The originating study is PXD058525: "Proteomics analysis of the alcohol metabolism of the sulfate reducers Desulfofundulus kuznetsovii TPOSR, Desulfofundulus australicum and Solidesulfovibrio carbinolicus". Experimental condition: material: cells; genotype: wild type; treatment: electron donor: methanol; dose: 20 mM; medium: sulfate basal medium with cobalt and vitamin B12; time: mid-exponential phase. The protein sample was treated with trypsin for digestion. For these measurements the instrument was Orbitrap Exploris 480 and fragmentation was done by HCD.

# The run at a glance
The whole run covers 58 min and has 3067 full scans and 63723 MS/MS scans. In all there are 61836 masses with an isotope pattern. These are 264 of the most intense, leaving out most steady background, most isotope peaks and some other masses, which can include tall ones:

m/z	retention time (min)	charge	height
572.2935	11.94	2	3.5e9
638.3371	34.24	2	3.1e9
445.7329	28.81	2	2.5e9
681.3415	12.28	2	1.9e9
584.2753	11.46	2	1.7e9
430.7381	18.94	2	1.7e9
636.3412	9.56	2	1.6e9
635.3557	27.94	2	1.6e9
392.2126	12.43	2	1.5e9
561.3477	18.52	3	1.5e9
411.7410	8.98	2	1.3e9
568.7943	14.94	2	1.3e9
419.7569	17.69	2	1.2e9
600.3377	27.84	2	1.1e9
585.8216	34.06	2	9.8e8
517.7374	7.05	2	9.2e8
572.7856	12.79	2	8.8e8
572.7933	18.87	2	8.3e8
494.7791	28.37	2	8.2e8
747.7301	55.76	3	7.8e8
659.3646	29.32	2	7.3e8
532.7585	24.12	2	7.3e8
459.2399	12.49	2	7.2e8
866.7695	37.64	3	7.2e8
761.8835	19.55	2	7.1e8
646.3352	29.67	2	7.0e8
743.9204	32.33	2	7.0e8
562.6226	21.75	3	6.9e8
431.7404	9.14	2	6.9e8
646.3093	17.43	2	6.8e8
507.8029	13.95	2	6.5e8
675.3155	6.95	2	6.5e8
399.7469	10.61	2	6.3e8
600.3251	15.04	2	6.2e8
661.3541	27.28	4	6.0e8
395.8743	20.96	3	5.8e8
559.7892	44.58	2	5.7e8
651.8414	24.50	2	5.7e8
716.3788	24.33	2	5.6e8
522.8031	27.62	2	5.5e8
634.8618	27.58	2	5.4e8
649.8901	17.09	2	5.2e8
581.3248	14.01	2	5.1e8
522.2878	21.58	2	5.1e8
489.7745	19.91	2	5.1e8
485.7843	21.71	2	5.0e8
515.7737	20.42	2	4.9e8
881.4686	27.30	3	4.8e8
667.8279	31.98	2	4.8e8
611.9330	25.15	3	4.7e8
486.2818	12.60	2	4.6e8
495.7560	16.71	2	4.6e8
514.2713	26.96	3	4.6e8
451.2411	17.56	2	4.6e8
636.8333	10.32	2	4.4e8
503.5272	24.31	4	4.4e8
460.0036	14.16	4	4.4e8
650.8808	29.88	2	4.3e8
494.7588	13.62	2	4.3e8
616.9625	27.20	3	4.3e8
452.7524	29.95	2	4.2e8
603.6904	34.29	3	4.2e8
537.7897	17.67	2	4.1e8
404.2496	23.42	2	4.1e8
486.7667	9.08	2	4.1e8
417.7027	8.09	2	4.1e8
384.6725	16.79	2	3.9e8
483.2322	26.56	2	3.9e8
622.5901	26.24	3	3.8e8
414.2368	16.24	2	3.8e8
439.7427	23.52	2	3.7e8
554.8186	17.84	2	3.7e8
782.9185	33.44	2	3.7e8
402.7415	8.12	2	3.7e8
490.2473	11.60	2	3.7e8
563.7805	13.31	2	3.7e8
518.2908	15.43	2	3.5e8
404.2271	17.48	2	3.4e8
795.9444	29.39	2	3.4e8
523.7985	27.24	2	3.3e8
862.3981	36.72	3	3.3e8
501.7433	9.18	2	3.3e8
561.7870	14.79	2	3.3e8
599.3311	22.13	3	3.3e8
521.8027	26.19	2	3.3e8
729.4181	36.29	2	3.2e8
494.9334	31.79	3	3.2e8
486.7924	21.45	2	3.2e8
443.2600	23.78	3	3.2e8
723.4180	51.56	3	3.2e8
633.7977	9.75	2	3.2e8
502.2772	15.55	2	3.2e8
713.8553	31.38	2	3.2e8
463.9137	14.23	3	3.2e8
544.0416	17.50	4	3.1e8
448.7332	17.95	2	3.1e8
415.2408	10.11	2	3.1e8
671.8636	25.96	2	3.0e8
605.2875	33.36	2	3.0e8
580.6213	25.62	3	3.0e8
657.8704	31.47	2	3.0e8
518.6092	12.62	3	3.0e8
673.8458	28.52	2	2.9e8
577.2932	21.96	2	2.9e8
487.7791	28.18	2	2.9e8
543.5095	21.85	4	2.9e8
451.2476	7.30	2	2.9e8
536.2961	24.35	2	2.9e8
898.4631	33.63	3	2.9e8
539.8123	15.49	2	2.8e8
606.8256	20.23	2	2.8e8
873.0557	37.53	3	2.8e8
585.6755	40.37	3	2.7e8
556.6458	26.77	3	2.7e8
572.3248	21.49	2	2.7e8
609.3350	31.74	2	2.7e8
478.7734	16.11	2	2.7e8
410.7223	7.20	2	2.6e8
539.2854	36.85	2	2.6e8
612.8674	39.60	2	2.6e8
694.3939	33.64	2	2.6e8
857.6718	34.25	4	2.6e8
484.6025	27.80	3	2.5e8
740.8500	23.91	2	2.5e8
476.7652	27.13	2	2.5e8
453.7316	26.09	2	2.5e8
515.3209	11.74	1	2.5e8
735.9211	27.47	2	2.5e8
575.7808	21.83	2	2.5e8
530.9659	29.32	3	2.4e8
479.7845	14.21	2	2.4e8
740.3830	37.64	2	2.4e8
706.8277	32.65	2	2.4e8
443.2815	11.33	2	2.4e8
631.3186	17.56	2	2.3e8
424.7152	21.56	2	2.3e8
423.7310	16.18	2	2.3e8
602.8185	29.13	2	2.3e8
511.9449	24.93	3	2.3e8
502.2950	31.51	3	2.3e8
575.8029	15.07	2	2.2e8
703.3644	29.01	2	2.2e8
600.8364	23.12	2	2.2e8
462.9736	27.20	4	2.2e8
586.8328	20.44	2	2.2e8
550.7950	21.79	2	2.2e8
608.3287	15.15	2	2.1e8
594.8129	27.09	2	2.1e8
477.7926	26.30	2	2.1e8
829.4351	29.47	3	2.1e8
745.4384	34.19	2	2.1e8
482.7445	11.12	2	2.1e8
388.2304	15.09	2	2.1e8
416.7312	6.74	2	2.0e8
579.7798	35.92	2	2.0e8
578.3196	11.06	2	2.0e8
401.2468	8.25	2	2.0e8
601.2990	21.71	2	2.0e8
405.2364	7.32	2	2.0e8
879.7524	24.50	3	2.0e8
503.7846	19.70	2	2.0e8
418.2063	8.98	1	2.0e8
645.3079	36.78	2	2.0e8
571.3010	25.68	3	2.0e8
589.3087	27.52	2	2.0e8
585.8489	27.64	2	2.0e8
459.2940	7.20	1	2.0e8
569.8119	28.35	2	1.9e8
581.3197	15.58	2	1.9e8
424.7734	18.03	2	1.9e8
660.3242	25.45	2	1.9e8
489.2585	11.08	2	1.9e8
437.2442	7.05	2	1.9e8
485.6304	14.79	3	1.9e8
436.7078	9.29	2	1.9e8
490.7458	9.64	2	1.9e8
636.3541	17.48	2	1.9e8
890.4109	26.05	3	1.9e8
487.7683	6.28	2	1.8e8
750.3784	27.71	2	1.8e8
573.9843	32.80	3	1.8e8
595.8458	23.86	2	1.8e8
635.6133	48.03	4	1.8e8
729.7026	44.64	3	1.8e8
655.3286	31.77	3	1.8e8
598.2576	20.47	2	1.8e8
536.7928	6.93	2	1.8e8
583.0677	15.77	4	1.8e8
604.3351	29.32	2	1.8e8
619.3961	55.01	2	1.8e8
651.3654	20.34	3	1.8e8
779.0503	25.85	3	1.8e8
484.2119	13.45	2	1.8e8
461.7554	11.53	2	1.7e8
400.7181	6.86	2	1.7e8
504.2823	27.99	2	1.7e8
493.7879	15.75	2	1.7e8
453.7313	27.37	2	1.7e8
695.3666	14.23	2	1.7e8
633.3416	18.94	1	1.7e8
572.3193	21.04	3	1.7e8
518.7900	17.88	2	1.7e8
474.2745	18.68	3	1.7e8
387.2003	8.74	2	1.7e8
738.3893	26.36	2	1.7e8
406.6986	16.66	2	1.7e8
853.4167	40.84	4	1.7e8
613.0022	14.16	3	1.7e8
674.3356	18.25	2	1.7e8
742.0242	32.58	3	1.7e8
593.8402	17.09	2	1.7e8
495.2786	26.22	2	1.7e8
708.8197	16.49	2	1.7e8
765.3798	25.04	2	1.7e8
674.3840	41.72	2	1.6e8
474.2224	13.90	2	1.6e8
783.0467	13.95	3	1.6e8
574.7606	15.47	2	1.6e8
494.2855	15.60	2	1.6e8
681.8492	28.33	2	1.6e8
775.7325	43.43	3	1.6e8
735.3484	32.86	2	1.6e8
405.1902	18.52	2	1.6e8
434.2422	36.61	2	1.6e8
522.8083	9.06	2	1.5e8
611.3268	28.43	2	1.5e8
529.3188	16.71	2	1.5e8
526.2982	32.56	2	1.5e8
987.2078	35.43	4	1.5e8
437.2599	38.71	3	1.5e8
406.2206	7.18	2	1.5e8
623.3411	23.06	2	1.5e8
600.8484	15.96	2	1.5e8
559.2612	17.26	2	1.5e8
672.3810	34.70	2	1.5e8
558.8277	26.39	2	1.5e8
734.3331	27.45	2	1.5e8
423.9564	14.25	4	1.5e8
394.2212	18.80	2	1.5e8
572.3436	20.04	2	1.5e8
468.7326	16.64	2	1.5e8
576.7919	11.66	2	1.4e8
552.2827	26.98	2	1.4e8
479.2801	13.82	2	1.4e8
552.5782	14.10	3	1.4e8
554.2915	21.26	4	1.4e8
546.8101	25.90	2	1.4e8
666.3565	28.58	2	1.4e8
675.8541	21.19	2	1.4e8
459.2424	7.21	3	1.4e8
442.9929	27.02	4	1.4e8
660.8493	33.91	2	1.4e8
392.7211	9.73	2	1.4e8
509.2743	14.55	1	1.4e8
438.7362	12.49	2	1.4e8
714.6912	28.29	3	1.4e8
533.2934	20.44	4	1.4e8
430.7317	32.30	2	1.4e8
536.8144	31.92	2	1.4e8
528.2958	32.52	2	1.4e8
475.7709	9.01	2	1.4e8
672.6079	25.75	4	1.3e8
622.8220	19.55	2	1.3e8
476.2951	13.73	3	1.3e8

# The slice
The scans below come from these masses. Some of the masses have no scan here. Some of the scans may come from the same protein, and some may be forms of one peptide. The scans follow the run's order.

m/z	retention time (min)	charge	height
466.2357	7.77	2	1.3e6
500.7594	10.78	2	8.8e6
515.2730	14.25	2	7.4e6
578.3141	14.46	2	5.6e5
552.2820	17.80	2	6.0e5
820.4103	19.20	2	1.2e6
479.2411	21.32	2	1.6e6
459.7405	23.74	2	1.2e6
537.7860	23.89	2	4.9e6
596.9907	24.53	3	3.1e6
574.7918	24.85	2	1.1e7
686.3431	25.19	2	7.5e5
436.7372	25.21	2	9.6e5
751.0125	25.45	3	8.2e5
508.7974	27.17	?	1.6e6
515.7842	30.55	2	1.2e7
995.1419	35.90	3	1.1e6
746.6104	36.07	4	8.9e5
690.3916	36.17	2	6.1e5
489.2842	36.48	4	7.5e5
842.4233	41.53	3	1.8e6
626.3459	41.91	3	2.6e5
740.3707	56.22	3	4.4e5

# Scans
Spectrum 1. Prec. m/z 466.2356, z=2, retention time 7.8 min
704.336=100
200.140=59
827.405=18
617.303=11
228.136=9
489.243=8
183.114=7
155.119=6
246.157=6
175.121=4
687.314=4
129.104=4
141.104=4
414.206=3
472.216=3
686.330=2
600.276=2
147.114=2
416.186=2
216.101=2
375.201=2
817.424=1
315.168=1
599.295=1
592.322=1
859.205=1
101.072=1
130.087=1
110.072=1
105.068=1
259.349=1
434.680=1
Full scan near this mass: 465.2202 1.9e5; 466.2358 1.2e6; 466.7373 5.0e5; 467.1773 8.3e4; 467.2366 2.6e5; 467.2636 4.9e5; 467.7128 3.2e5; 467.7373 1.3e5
Suggested sequence: NISQNEAR - almost certain
Protein: DUF2806 domain-containing protein (C3Y92_07315, A0A4P6HPG6, Solidesulfovibrio carbinolicus)
What each peak is:
704.336  y6
200.140  a2
617.303  y5
228.136  b2
489.243  y4
246.157  y2
175.121  y1
687.314  y6-NH3
472.216  y4-NH3
686.330  y6-H2O
600.276  y5-NH3
216.101  int. SQ
375.201  y3
817.424  y7
315.168  b3
599.295  y5-H2O
101.072  Q immonium

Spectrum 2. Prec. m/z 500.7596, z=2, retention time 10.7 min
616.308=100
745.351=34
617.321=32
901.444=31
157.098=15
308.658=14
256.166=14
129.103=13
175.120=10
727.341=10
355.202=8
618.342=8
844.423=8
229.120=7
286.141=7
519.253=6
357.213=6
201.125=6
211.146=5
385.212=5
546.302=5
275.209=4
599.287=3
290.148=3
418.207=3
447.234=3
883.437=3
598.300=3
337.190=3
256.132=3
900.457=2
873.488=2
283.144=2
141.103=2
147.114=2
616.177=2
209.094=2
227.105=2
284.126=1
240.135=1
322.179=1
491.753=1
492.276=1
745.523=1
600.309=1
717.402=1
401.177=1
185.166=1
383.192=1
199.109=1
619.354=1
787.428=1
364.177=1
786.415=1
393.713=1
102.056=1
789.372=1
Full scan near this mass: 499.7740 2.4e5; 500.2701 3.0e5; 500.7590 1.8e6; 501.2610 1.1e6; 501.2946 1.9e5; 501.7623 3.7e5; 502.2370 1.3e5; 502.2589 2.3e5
Suggested sequence: VGVEPTQDR - almost certain
Protein: YicC family protein (C3Y92_05495, A0A4P6HIS1, Solidesulfovibrio carbinolicus)
What each peak is:
616.308  y5
745.351  y6
901.444  y8
157.098  b2
308.658  y5++
256.166  b3
129.103  a2
175.120  y1
727.341  y6-H2O
844.423  y7
229.120  int. VE
286.141  int. GVE
519.253  y4
357.213  a4
201.125  int. VE-CO
385.212  b4
599.287  y5-NH3
290.148  y2
418.207  y3
883.437  y8-H2O
598.300  y5-H2O
209.094  int. EP-H2O
227.105  int. EP
491.753  precursor-H2O++
401.177  y3-NH3
383.192  int. GVEP
199.109  int. PT
364.177  y6-H2O++
102.056  E immonium

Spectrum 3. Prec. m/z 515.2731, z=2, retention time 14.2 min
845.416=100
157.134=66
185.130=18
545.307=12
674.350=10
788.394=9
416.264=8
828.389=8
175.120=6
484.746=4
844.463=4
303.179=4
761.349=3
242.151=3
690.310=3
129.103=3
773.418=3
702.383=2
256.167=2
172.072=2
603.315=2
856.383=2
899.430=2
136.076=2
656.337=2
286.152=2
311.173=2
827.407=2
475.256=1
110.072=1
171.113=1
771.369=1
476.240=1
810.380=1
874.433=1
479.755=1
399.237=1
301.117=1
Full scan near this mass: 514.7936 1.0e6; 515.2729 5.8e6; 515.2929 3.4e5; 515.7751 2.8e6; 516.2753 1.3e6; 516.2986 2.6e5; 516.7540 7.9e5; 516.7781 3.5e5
Suggested sequence: AIGNEELQR - almost certain
Protein: DUF2806 domain-containing protein (C3Y92_07315, A0A4P6HPG6, Solidesulfovibrio carbinolicus)
What each peak is:
845.416  y7
157.134  a2
185.130  b2
545.307  y4
674.350  y5
788.394  y6
416.264  y3
828.389  y7-NH3
175.120  y1
303.179  y2
242.151  b3
172.072  int. GN
656.337  y5-H2O
286.152  y2-NH3
827.407  y7-H2O
171.113  int. IG
771.369  y6-NH3
479.755  y8++
399.237  y3-NH3
301.117  int. GNE

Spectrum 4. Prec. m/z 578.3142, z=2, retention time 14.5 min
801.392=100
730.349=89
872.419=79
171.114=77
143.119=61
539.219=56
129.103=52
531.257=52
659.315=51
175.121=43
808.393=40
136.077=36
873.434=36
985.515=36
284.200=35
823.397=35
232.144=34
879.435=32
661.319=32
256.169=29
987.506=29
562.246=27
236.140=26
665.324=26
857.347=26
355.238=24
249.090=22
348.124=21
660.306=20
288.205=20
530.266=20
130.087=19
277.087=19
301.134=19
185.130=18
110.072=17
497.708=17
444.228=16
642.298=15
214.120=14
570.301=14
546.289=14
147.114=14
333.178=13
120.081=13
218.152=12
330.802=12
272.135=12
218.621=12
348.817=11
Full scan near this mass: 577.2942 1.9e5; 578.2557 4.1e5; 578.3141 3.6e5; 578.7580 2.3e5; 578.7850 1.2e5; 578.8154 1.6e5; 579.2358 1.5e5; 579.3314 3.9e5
Suggested sequence: AVLAAAQSPDGR - almost certain
Protein: Prenyltransferase (C3Y92_14450, A0A4P6HMA7, Solidesulfovibrio carbinolicus)
What each peak is:
801.392  y8
730.349  y7
872.419  y9
171.114  b2
143.119  a2
531.257  y5
659.315  y6
175.121  y1
985.515  y10
284.200  b3
232.144  y2
256.169  int. LAA
355.238  b4
185.130  int. LA
444.228  y4
642.298  y6-NH3
214.120  int. AAA
Probably mixed in: M(ox)EAFVNDDAK, 2+, precursor 578.26. Ions: y1 147.114, y2 218.152, b2 277.087, y3 333.178, b3 348.124, y6 661.319, y7 808.393, y8 879.435

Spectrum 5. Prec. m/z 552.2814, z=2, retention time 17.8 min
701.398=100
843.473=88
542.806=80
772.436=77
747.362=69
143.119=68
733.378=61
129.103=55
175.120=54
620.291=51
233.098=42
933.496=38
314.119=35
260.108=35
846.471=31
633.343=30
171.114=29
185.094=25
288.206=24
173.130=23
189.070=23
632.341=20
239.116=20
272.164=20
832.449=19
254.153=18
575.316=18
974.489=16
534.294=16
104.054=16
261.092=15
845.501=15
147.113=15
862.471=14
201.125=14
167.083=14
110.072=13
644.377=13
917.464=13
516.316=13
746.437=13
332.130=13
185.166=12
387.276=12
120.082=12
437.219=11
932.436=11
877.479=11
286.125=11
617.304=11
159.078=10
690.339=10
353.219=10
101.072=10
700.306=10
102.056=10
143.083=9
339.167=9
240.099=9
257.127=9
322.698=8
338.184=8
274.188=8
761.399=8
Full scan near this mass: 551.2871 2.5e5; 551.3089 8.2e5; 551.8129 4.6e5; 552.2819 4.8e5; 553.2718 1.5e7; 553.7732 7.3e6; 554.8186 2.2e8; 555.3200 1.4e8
Suggested sequence: EMAAGQELVR - almost certain
Protein: Carnitine dehydratase (C3Y92_16050, A0A4P6HR24, Solidesulfovibrio carbinolicus)
What each peak is:
701.398  y6
843.473  y8
772.436  y7
175.120  y1
233.098  a2
314.119  b3-H2O
104.054  M immonium
261.092  b2
644.377  y5
516.316  y4
332.130  b3
387.276  y3
101.072  Q immonium
102.056  a1
257.127  int. AGQ
274.188  y2
Probably mixed in: AVTVIGEATDK, 2+, precursor 552.30. Ions: y1 147.113, b2 171.114, b3 272.164, y6 620.291, y7 733.378, y8 832.449, y9 933.496

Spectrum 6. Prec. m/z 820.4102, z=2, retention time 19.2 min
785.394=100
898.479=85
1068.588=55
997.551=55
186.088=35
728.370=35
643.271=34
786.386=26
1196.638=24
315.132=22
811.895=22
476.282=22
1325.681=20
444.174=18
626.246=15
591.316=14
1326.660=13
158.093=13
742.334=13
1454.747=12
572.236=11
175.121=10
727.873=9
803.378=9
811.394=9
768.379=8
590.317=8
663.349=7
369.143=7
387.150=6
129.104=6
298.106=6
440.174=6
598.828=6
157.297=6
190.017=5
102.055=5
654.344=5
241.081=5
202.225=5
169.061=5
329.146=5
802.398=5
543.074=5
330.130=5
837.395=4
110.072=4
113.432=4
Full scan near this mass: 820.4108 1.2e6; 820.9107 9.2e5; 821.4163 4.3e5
Suggested sequence: NAEEQAVIGHDTSLR - almost certain
Protein: Prenyltransferase (C3Y92_14450, A0A4P6HMA7, Solidesulfovibrio carbinolicus)
What each peak is:
785.394  y7
898.479  y8
1068.588  y10
997.551  y9
186.088  b2
728.370  y6
643.271  b6
1196.638  y11
315.132  b3
811.895  precursor-NH3++
476.282  y4
1325.681  y12
444.174  b4
626.246  b6-NH3
591.316  y5
158.093  a2
742.334  b7
1454.747  y13
572.236  b5
175.121  y1
727.873  y13++
811.394  precursor-H2O++
768.379  y7-NH3
590.317  y11-NH3++
663.349  y12++
369.143  int. EEQ-H2O
387.150  int. EEQ
298.106  b3-NH3
598.828  y11++
102.055  E immonium
654.344  y12-H2O++
169.061  b2-NH3
329.146  int. EQA
330.130  int. AEE
110.072  H immonium

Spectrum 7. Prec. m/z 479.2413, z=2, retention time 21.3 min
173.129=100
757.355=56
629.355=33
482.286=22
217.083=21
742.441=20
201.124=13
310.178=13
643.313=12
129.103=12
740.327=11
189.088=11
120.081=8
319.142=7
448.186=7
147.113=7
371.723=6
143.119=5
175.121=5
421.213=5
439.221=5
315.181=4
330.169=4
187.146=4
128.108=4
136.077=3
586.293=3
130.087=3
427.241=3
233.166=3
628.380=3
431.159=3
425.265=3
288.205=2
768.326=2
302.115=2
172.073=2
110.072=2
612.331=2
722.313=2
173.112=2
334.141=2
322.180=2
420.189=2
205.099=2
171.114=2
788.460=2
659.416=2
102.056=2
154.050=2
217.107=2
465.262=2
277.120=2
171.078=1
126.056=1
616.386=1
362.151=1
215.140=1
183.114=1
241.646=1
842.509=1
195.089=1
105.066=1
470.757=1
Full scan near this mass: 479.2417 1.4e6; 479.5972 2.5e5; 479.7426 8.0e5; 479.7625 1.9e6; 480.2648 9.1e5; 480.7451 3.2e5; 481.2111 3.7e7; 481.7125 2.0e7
Suggested sequence: SINGFEYK - almost certain
Protein: DUF2806 domain-containing protein (C3Y92_07315, A0A4P6HPG6, Solidesulfovibrio carbinolicus)
What each peak is:
173.129  a2
757.355  y6
201.124  b2
310.178  y2
643.313  y5
129.103  y1-H2O
740.327  y6-NH3
120.081  F immonium
319.142  int. NGF
448.186  int. NGFE
147.113  y1
421.213  y3-H2O
439.221  y3
136.077  Y immonium
586.293  y4
130.087  y1-NH3
172.073  int. NG
334.141  int. GFE
205.099  int. GF
102.056  E immonium
277.120  int. FE
183.114  b2-H2O

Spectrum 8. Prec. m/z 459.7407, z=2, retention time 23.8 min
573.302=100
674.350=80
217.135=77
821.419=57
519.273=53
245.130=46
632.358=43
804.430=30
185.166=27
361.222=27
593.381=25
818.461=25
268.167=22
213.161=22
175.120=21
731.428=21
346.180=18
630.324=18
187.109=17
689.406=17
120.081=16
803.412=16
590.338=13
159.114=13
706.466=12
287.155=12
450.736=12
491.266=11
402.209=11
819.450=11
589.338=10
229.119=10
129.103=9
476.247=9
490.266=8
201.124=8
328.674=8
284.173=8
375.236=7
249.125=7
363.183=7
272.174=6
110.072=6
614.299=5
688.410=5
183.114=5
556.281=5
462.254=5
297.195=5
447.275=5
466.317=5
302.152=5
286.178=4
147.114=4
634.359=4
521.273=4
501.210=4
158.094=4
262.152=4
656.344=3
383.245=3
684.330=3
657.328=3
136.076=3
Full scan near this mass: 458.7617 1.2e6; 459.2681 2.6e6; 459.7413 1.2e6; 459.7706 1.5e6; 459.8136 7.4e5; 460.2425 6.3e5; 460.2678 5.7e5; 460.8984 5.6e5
Suggested sequence: PFTPDVSR - almost certain
Protein: YicC family protein (C3Y92_05495, A0A4P6HIS1, Solidesulfovibrio carbinolicus)
What each peak is:
573.302  y5
674.350  y6
217.135  a2
821.419  y7
245.130  b2
361.222  y3
175.120  y1
346.180  b3
187.109  int. VS
120.081  F immonium
803.412  y7-H2O
159.114  int. VS-CO
287.155  y5++
450.736  precursor-H2O++
402.209  y7-H2O++
476.247  y4
328.674  y6-H2O++
249.125  int. FT
556.281  y5-NH3
158.094  y1-NH3
262.152  y2
656.344  y6-H2O
657.328  b6

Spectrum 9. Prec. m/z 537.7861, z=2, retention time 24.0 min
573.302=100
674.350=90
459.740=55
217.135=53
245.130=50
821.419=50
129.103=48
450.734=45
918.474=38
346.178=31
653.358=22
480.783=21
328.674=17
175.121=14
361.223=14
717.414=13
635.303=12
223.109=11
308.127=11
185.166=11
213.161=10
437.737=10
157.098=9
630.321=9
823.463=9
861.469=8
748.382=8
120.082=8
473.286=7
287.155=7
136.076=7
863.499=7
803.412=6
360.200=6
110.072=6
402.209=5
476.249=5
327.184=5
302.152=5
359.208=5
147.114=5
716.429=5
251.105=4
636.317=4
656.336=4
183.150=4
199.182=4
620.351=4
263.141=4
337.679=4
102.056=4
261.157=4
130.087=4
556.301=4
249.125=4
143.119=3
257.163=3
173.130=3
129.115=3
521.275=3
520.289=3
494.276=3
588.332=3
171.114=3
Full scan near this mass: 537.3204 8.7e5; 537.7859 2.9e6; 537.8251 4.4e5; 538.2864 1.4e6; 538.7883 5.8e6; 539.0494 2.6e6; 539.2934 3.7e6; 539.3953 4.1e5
Relative to scan 8, this peptide measures about 156.09 Da heavier. Recurring here: scan 8's y1, y3, y4, y5, y5++, y6 and y7.
Suggested sequence: GVPFTPDVSR - almost certain
Protein: YicC family protein (C3Y92_05495, A0A4P6HIS1, Solidesulfovibrio carbinolicus)
What each peak is:
573.302  y5
674.350  y6
459.740  y8++
217.135  int. PF-CO
245.130  int. PF
821.419  y7
129.103  a2
450.734  y8-H2O++
918.474  y8
346.178  int. PFT
328.674  y6-H2O++
175.121  y1
361.223  y3
157.098  b2
120.082  F immonium
287.155  y5++
803.412  y7-H2O
402.209  y7-H2O++
476.249  y4
656.336  y6-H2O
337.679  y6++
249.125  int. FT
129.115  R immonium
Probably mixed in: SYGLPHMLR, 2+, precursor 537.29. Ions: b2 251.105, b3 308.127, y4 556.301, y5 653.358, y7 823.463

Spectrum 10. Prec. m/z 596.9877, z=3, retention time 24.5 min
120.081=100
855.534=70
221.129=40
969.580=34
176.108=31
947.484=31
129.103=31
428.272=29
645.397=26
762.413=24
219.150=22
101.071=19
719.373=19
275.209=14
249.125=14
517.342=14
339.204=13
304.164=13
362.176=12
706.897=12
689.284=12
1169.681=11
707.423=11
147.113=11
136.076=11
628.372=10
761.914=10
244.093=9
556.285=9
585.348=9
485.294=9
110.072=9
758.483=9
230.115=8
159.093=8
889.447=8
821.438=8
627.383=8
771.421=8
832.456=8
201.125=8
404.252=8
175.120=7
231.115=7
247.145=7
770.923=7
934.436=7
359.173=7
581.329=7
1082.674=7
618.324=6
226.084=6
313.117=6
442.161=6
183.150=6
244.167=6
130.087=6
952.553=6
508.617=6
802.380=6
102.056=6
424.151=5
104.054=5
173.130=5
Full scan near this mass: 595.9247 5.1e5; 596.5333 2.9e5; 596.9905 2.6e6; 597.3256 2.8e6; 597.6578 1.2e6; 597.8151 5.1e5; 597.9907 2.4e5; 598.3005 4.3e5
Suggested sequence: FTQNESINPLQIEKK - highly likely
Protein: DUF2806 domain-containing protein (C3Y92_07315, A0A4P6HPG6, Solidesulfovibrio carbinolicus)
What each peak is:
120.081  F immonium
855.534  y7
221.129  a2
969.580  y8
129.103  y1-H2O
428.272  y7++
645.397  y5
762.413  y13-NH3++
101.071  Q immonium
275.209  y2
249.125  b2
517.342  y4
339.204  int. PLQ
706.897  y12++
689.284  b6-H2O
1169.681  y10
147.113  y1
628.372  y5-NH3
761.914  y13-H2O++
244.093  int. NE
585.348  y10++
485.294  y8++
758.483  y6
230.115  int. TQ
821.438  y14++
627.383  y5-H2O
771.421  y13++ 13C
201.125  int. SI
404.252  y3
231.115  b2-H2O
770.923  y13++
934.436  b8
359.173  b3-H2O
581.329  int. PLQIE
1082.674  y9
226.084  int. NE-H2O
130.087  y1-NH3
952.553  y8-NH3
802.380  b7-H2O
102.056  E immonium
173.130  int. SI-CO
Probably mixed in: FVDLTTDQVR, 2+, precursor 597.32. Ions: y1 175.120, b2 247.145, b3 362.176, y5 618.324, y6 719.373, y7 832.456, y8 947.484

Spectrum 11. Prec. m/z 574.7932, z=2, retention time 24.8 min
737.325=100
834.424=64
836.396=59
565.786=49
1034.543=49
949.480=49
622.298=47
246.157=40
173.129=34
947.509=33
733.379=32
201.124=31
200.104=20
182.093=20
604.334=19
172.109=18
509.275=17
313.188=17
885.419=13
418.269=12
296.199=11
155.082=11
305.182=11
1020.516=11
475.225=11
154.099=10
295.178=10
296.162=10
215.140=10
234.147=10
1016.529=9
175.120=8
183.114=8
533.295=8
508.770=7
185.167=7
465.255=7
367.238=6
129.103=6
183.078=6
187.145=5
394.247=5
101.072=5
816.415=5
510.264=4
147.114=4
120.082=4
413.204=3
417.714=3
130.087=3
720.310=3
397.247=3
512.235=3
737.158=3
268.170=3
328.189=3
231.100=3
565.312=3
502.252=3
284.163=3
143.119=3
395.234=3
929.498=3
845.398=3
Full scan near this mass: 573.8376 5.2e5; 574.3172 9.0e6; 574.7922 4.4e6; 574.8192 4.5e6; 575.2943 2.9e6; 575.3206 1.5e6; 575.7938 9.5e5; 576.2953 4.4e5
Suggested sequence: QALVDFNDAR - almost certain
Protein: YicC family protein (C3Y92_05495, A0A4P6HIS1, Solidesulfovibrio carbinolicus)
What each peak is:
737.325  y6
836.396  y7
565.786  precursor-H2O++
949.480  y8
622.298  y5
246.157  y2
200.104  b2
182.093  b2-H2O
172.109  a2
509.275  b5-H2O
313.188  b3
885.419  b8-H2O
1020.516  y9
475.225  y4
295.178  b3-H2O
296.162  b3-NH3
175.120  y1
183.078  b2-NH3
394.247  b4-H2O
101.072  a1
120.082  F immonium
328.189  int. LVD
502.252  y9-NH3++
395.234  b4-NH3
Probably mixed in: ISLTEADLASK, 2+, precursor 574.32. Ions: y1 147.114, b2 201.124, y2 234.147, y3 305.182, y4 418.269, y5 533.295, y6 604.334, y7 733.379, y8 834.424, y9 947.509, y10 1034.543

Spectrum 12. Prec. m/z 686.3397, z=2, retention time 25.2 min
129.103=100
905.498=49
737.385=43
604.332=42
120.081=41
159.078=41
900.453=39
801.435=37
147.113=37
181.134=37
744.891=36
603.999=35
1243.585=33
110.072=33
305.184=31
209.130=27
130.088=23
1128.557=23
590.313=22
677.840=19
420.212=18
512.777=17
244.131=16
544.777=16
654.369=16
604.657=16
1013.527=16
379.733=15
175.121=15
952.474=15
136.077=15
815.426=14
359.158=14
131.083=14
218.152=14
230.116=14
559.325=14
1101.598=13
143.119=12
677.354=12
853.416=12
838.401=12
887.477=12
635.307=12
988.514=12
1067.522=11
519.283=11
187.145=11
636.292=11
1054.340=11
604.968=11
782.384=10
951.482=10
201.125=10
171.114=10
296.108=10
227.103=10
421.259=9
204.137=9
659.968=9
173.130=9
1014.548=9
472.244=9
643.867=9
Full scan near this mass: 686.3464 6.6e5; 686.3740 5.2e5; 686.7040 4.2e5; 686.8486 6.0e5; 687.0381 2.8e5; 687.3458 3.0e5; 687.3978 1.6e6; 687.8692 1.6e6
Suggested sequence: KDDLYFAVDSAK - highly likely
Protein: DUF2806 domain-containing protein (C3Y92_07315, A0A4P6HPG6, Solidesulfovibrio carbinolicus)
What each peak is:
129.103  y1-H2O
737.385  y7
120.081  F immonium
900.453  y8
147.113  y1
1243.585  y11
305.184  y3
130.088  y1-NH3
1128.557  y10
590.313  y6
677.840  precursor-NH3++
420.212  y4
244.131  b2
1013.527  y9
952.474  b8
136.077  Y immonium
359.158  b3
218.152  y2
677.354  precursor-H2O++
853.416  b7
635.307  b5
1067.522  b9
519.283  y5
782.384  b6
201.125  y2-NH3
227.103  b2-NH3
472.244  b4

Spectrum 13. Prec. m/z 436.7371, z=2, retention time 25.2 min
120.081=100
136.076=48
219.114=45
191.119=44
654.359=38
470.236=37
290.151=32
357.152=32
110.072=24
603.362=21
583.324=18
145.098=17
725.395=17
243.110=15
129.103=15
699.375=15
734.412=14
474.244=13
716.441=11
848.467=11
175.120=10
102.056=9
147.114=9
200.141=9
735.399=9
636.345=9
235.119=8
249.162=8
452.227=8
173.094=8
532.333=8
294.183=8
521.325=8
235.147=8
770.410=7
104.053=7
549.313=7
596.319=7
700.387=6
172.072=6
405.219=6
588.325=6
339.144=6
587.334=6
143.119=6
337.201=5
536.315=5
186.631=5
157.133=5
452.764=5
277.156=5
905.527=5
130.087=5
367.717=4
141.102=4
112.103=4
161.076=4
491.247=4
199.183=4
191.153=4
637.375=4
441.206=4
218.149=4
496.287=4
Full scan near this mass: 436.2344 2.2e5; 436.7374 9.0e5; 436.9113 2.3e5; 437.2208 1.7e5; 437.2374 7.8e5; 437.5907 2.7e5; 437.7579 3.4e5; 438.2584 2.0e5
Suggested sequence: FAALLGGHS - almost certain
Protein: Prenyltransferase (C3Y92_14450, A0A4P6HMA7, Solidesulfovibrio carbinolicus)
What each peak is:
120.081  F immonium
219.114  b2
191.119  a2
654.359  y7
470.236  y5
290.151  b3
357.152  y4
110.072  H immonium
583.324  y6
725.395  y8
243.110  y2
636.345  y7-H2O
452.227  y5-H2O
339.144  y4-H2O

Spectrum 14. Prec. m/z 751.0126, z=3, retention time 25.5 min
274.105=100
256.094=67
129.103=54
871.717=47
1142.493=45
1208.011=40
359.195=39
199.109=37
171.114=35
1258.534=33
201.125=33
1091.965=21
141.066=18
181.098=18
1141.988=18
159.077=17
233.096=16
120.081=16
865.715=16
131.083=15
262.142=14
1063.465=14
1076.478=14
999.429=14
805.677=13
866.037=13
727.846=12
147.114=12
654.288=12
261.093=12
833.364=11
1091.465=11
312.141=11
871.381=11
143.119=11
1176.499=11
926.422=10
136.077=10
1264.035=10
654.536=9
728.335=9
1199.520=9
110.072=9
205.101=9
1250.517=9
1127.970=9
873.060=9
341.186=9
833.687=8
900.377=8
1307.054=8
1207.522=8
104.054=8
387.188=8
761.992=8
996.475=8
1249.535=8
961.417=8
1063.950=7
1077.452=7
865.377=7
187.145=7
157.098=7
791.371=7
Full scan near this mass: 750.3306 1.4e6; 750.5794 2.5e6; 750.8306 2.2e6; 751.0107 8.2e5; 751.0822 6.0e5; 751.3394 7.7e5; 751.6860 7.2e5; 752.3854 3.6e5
Suggested sequence: EMFVYKENFENNTHSFSK - less likely
Protein: DUF2806 domain-containing protein (C3Y92_07315, A0A4P6HPG6, Solidesulfovibrio carbinolicus), if the peptide is right
What each peak is:
129.103  y1-H2O
233.096  a2
120.081  F immonium
1063.465  y9
147.114  y1
654.288  y11-NH3++
261.093  b2
136.077  Y immonium
110.072  H immonium
104.054  M immonium
791.371  y13++

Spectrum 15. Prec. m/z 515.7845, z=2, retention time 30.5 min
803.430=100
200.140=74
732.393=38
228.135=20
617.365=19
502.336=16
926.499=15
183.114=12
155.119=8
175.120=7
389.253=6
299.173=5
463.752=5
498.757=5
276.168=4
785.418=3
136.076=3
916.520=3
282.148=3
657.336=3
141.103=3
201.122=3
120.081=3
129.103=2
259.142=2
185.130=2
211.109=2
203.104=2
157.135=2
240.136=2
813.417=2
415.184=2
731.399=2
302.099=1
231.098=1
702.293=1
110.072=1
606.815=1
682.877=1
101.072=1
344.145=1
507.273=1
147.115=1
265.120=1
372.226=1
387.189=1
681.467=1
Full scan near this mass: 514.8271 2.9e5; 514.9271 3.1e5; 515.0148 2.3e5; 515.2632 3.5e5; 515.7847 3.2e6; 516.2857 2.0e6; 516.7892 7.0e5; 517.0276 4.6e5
Suggested sequence: NLADDLLTR - almost certain
Protein: YicC family protein (C3Y92_05495, A0A4P6HIS1, Solidesulfovibrio carbinolicus)
What each peak is:
803.430  y7
200.140  a2
732.393  y6
228.135  b2
617.365  y5
502.336  y4
175.120  y1
389.253  y3
299.173  b3
276.168  y2
785.418  y7-H2O
916.520  y8
282.148  b3-NH3
259.142  y2-NH3
185.130  int. LA
211.109  b2-NH3
157.135  int. LA-CO
415.184  int. LADD
302.099  int. ADD
344.145  int. DDL
507.273  precursor-NH3++
372.226  y3-NH3

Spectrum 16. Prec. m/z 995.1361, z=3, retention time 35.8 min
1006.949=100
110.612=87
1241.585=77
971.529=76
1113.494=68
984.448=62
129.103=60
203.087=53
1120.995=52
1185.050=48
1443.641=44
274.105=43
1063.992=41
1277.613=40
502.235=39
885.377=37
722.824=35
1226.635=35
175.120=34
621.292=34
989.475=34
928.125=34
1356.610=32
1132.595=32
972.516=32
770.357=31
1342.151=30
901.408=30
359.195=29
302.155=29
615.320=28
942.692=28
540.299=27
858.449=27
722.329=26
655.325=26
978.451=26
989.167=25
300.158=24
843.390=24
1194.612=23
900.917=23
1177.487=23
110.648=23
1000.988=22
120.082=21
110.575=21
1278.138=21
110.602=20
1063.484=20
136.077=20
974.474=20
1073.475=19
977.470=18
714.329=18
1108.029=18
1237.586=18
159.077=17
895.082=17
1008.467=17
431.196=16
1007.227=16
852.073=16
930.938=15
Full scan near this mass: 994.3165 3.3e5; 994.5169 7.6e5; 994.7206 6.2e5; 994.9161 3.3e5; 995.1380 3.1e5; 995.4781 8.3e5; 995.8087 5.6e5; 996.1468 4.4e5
Suggested sequence: MAVEALKDIPDDEISDKEVDDDFFAR - almost certain
Protein: DUF2806 domain-containing protein (C3Y92_07315, A0A4P6HPG6, Solidesulfovibrio carbinolicus)
What each peak is:
1006.949  y17++
1241.585  y10
971.529  b9
1113.494  y9
984.448  y8
203.087  b2
1120.995  y19++
1185.050  y20++
1443.641  y12
1063.992  y18++ 13C
502.235  b5
885.377  y7
175.120  y1
621.292  y10++
989.475  precursor-NH3+++
1356.610  y11
770.357  y6
302.155  b3
615.320  b6
540.299  y4
858.449  b8
722.329  y12++
655.325  y5
300.158  int. AVE
843.390  y14++
900.917  y15++
120.082  F immonium
1063.484  y18++
431.196  b4

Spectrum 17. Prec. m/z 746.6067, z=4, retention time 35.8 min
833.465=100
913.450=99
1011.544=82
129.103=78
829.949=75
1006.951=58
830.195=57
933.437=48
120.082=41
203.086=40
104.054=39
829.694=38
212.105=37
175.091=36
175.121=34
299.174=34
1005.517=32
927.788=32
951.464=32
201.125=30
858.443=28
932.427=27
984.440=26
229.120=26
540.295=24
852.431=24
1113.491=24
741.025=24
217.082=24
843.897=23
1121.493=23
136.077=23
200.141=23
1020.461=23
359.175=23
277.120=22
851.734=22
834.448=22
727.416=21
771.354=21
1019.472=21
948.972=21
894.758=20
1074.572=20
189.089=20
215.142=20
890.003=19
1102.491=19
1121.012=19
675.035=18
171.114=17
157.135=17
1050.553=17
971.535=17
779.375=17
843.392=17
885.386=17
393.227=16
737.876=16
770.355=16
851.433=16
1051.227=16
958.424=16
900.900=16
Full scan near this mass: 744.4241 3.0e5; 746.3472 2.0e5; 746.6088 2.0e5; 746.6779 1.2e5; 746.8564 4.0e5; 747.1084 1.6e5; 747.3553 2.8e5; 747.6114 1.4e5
Same neutral mass as scan 16, in a different charge state and at about the same time. Recurring here: that scan's y6, y7, y8, y9, y14++, y15++, y17++ and y19++.
Suggested sequence: MAVEALKDIPDDEISDKEVDDDFFAR - almost certain
Protein: DUF2806 domain-containing protein (C3Y92_07315, A0A4P6HPG6, Solidesulfovibrio carbinolicus)
What each peak is:
1006.951  y17++
120.082  F immonium
203.086  b2
104.054  M immonium
175.091  a2
175.121  y1
927.788  y24+++
951.464  y25+++
858.443  b8
984.440  y8
540.295  y4
1113.491  y9
843.897  y14++ 13C
851.734  y22+++
894.758  y23+++
1121.012  y19++
1050.553  b10-H2O
971.535  b9
843.392  y14++
885.386  y7
393.227  y3
770.355  y6
958.424  y16++
900.900  y15++

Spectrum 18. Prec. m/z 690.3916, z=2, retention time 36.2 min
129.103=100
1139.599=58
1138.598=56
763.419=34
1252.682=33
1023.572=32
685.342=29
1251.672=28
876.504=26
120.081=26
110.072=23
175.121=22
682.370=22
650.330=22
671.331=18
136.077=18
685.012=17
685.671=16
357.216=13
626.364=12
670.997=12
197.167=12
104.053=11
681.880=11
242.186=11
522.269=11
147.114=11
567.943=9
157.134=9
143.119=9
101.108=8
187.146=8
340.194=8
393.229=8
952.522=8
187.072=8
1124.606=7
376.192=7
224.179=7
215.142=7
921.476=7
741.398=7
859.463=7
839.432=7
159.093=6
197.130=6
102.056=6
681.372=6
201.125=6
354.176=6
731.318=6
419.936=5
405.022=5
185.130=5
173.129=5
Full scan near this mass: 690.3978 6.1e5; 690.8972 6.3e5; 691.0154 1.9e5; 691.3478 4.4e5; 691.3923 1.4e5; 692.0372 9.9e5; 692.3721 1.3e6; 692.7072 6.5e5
Suggested sequence: KLDFLIQEAFR - almost certain
Protein: YicC family protein (C3Y92_05495, A0A4P6HIS1, Solidesulfovibrio carbinolicus)
What each peak is:
1139.599  y9 13C
1138.598  y9
763.419  y6
1252.682  y10 13C
1023.572  y8
1251.672  y10
876.504  y7
120.081  F immonium
175.121  y1
650.330  y5
357.216  b3
681.880  precursor-NH3++
242.186  b2
522.269  y4
101.108  a1
340.194  b3-NH3
393.229  y3
376.192  int. LDF
224.179  b2-H2O
859.463  y7-NH3
102.056  E immonium

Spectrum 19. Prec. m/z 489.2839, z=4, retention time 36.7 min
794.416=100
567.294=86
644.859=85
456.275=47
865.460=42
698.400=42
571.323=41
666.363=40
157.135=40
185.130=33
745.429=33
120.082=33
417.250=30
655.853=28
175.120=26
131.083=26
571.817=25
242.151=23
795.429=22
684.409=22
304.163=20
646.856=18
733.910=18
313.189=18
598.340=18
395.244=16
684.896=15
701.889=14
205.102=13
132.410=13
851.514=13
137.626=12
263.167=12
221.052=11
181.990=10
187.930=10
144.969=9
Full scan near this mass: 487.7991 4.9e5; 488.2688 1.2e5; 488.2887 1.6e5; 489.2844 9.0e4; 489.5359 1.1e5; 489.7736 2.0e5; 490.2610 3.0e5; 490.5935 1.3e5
Suggested sequence: WRLPLFLRPSEAALER - almost certain
Protein: YicC family protein (C3Y92_05495, A0A4P6HIS1, Solidesulfovibrio carbinolicus)
What each peak is:
644.859  y11++
456.275  b3
698.400  b11++
571.323  y10++
120.082  F immonium
417.250  y3
175.120  y1
304.163  y2

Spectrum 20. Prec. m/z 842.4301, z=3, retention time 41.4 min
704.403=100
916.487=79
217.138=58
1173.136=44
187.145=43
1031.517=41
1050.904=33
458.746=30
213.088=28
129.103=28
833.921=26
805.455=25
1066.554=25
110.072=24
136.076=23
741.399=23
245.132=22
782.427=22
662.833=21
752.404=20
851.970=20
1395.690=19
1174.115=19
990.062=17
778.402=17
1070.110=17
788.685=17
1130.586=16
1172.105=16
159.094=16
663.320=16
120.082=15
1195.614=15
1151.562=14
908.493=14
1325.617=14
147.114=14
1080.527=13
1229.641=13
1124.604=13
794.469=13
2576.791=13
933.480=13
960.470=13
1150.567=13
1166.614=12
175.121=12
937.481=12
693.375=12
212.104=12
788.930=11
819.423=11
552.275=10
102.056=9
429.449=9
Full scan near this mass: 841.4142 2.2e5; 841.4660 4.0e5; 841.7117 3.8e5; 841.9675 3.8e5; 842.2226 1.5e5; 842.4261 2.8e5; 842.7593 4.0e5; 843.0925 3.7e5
Suggested sequence: MIGISHLWQEEAVDPDPELFAK - highly likely
Protein: YicC family protein (C3Y92_05495, A0A4P6HIS1, Solidesulfovibrio carbinolicus)
What each peak is:
704.403  y6
916.487  y8
217.138  a2
1031.517  y9
458.746  y8++
213.088  int. DP
129.103  y1-H2O
1066.554  b9
110.072  H immonium
245.132  b2
662.833  b11++
752.404  b7
1395.690  b12
1130.586  y10
159.094  W immonium
120.082  F immonium
1195.614  b10
147.114  y1
819.423  y7
102.056  E immonium

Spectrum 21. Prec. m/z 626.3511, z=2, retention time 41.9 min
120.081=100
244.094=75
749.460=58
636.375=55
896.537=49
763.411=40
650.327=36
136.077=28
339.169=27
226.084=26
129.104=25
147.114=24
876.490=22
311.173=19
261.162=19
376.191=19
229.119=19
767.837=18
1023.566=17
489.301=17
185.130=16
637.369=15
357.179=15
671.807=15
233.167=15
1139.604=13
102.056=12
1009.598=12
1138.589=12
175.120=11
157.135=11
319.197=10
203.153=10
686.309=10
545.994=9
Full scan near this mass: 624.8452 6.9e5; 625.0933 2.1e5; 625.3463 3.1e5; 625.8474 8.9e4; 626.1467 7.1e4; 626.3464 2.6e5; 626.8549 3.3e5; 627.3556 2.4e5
Against scan 18, this peptide measures about 128.08 Da lighter. The peaks in common include that scan's y1, y5, y6, y7, y8 and y9.
Suggested sequence: LDFLIQEAFR - highly likely
Protein: YicC family protein (C3Y92_05495, A0A4P6HIS1, Solidesulfovibrio carbinolicus)
What each peak is:
120.081  F immonium
763.411  y6
650.327  y5
876.490  y7
376.191  b3
229.119  b2
1023.566  y8
102.056  E immonium
1138.589  y9
175.120  y1

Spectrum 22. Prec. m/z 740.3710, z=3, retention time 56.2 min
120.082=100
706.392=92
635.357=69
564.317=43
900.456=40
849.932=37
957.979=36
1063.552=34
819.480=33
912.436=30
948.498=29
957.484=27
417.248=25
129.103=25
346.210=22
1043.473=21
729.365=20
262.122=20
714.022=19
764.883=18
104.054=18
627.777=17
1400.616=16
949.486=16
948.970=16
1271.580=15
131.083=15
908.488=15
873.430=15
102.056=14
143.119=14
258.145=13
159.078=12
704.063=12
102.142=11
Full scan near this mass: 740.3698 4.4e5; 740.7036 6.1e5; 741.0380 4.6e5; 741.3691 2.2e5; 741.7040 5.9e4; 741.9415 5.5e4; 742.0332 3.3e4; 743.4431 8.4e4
Suggested sequence: no peptide assigned

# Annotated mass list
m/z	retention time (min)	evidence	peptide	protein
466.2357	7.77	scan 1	NISQNEAR	DUF2806 domain-containing protein (A0A4P6HPG6)
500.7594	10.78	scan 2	VGVEPTQDR	YicC family protein (A0A4P6HIS1)
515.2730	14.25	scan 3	AIGNEELQR	DUF2806 domain-containing protein (A0A4P6HPG6)
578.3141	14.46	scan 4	AVLAAAQSPDGR	Prenyltransferase (A0A4P6HMA7)
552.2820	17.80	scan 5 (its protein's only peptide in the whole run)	EMAAGQELVR	Carnitine dehydratase (A0A4P6HR24) (rests on one peptide)
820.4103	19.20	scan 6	NAEEQAVIGHDTSLR	Prenyltransferase (A0A4P6HMA7)
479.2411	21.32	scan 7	SINGFEYK	DUF2806 domain-containing protein (A0A4P6HPG6)
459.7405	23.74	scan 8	PFTPDVSR	YicC family protein (A0A4P6HIS1)
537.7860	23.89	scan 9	GVPFTPDVSR	YicC family protein (A0A4P6HIS1)
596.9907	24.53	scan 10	FTQNESINPLQIEKK	DUF2806 domain-containing protein (A0A4P6HPG6)
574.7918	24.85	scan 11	QALVDFNDAR	YicC family protein (A0A4P6HIS1)
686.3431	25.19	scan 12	KDDLYFAVDSAK	DUF2806 domain-containing protein (A0A4P6HPG6)
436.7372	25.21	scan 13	FAALLGGHS	Prenyltransferase (A0A4P6HMA7)
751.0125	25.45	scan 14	EMFVYKENFENNTHSFSK (only a guess)	DUF2806 domain-containing protein (A0A4P6HPG6), if the peptide is right
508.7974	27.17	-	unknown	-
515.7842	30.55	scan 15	NLADDLLTR	YicC family protein (A0A4P6HIS1)
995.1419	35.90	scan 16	MAVEALKDIPDDEISDKEVDDDFFAR	DUF2806 domain-containing protein (A0A4P6HPG6)
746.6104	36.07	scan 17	MAVEALKDIPDDEISDKEVDDDFFAR	DUF2806 domain-containing protein (A0A4P6HPG6)
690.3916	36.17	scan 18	KLDFLIQEAFR	YicC family protein (A0A4P6HIS1)
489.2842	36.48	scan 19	WRLPLFLRPSEAALER	YicC family protein (A0A4P6HIS1)
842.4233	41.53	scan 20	MIGISHLWQEEAVDPDPELFAK	YicC family protein (A0A4P6HIS1)
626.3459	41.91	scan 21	LDFLIQEAFR	YicC family protein (A0A4P6HIS1)
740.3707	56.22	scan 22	unknown	-

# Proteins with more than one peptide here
- Scans 1, 3, 7, 10, 12, 16 and 17: 6 peptides of DUF2806 domain-containing protein (C3Y92_07315, A0A4P6HPG6, Solidesulfovibrio carbinolicus). These scans cover residues 81-95, 107-132, 139-147, 173-180, 238-245 and 249-260 of its 338 residues. Scan 14 may belong here too.
- Scans 2, 8, 9, 11, 15, 18, 19, 20 and 21: 9 peptides of YicC family protein (C3Y92_05495, A0A4P6HIS1, Solidesulfovibrio carbinolicus). These scans cover residues 36-51, 100-131, 138-147, 153-161, 198-206 and 247-257 of its 293 residues.
- Scans 4, 6 and 13: 3 peptides of Prenyltransferase (C3Y92_14450, A0A4P6HMA7, Solidesulfovibrio carbinolicus). These scans cover residues 58-69, 118-132 and 289-297 of its 297 residues.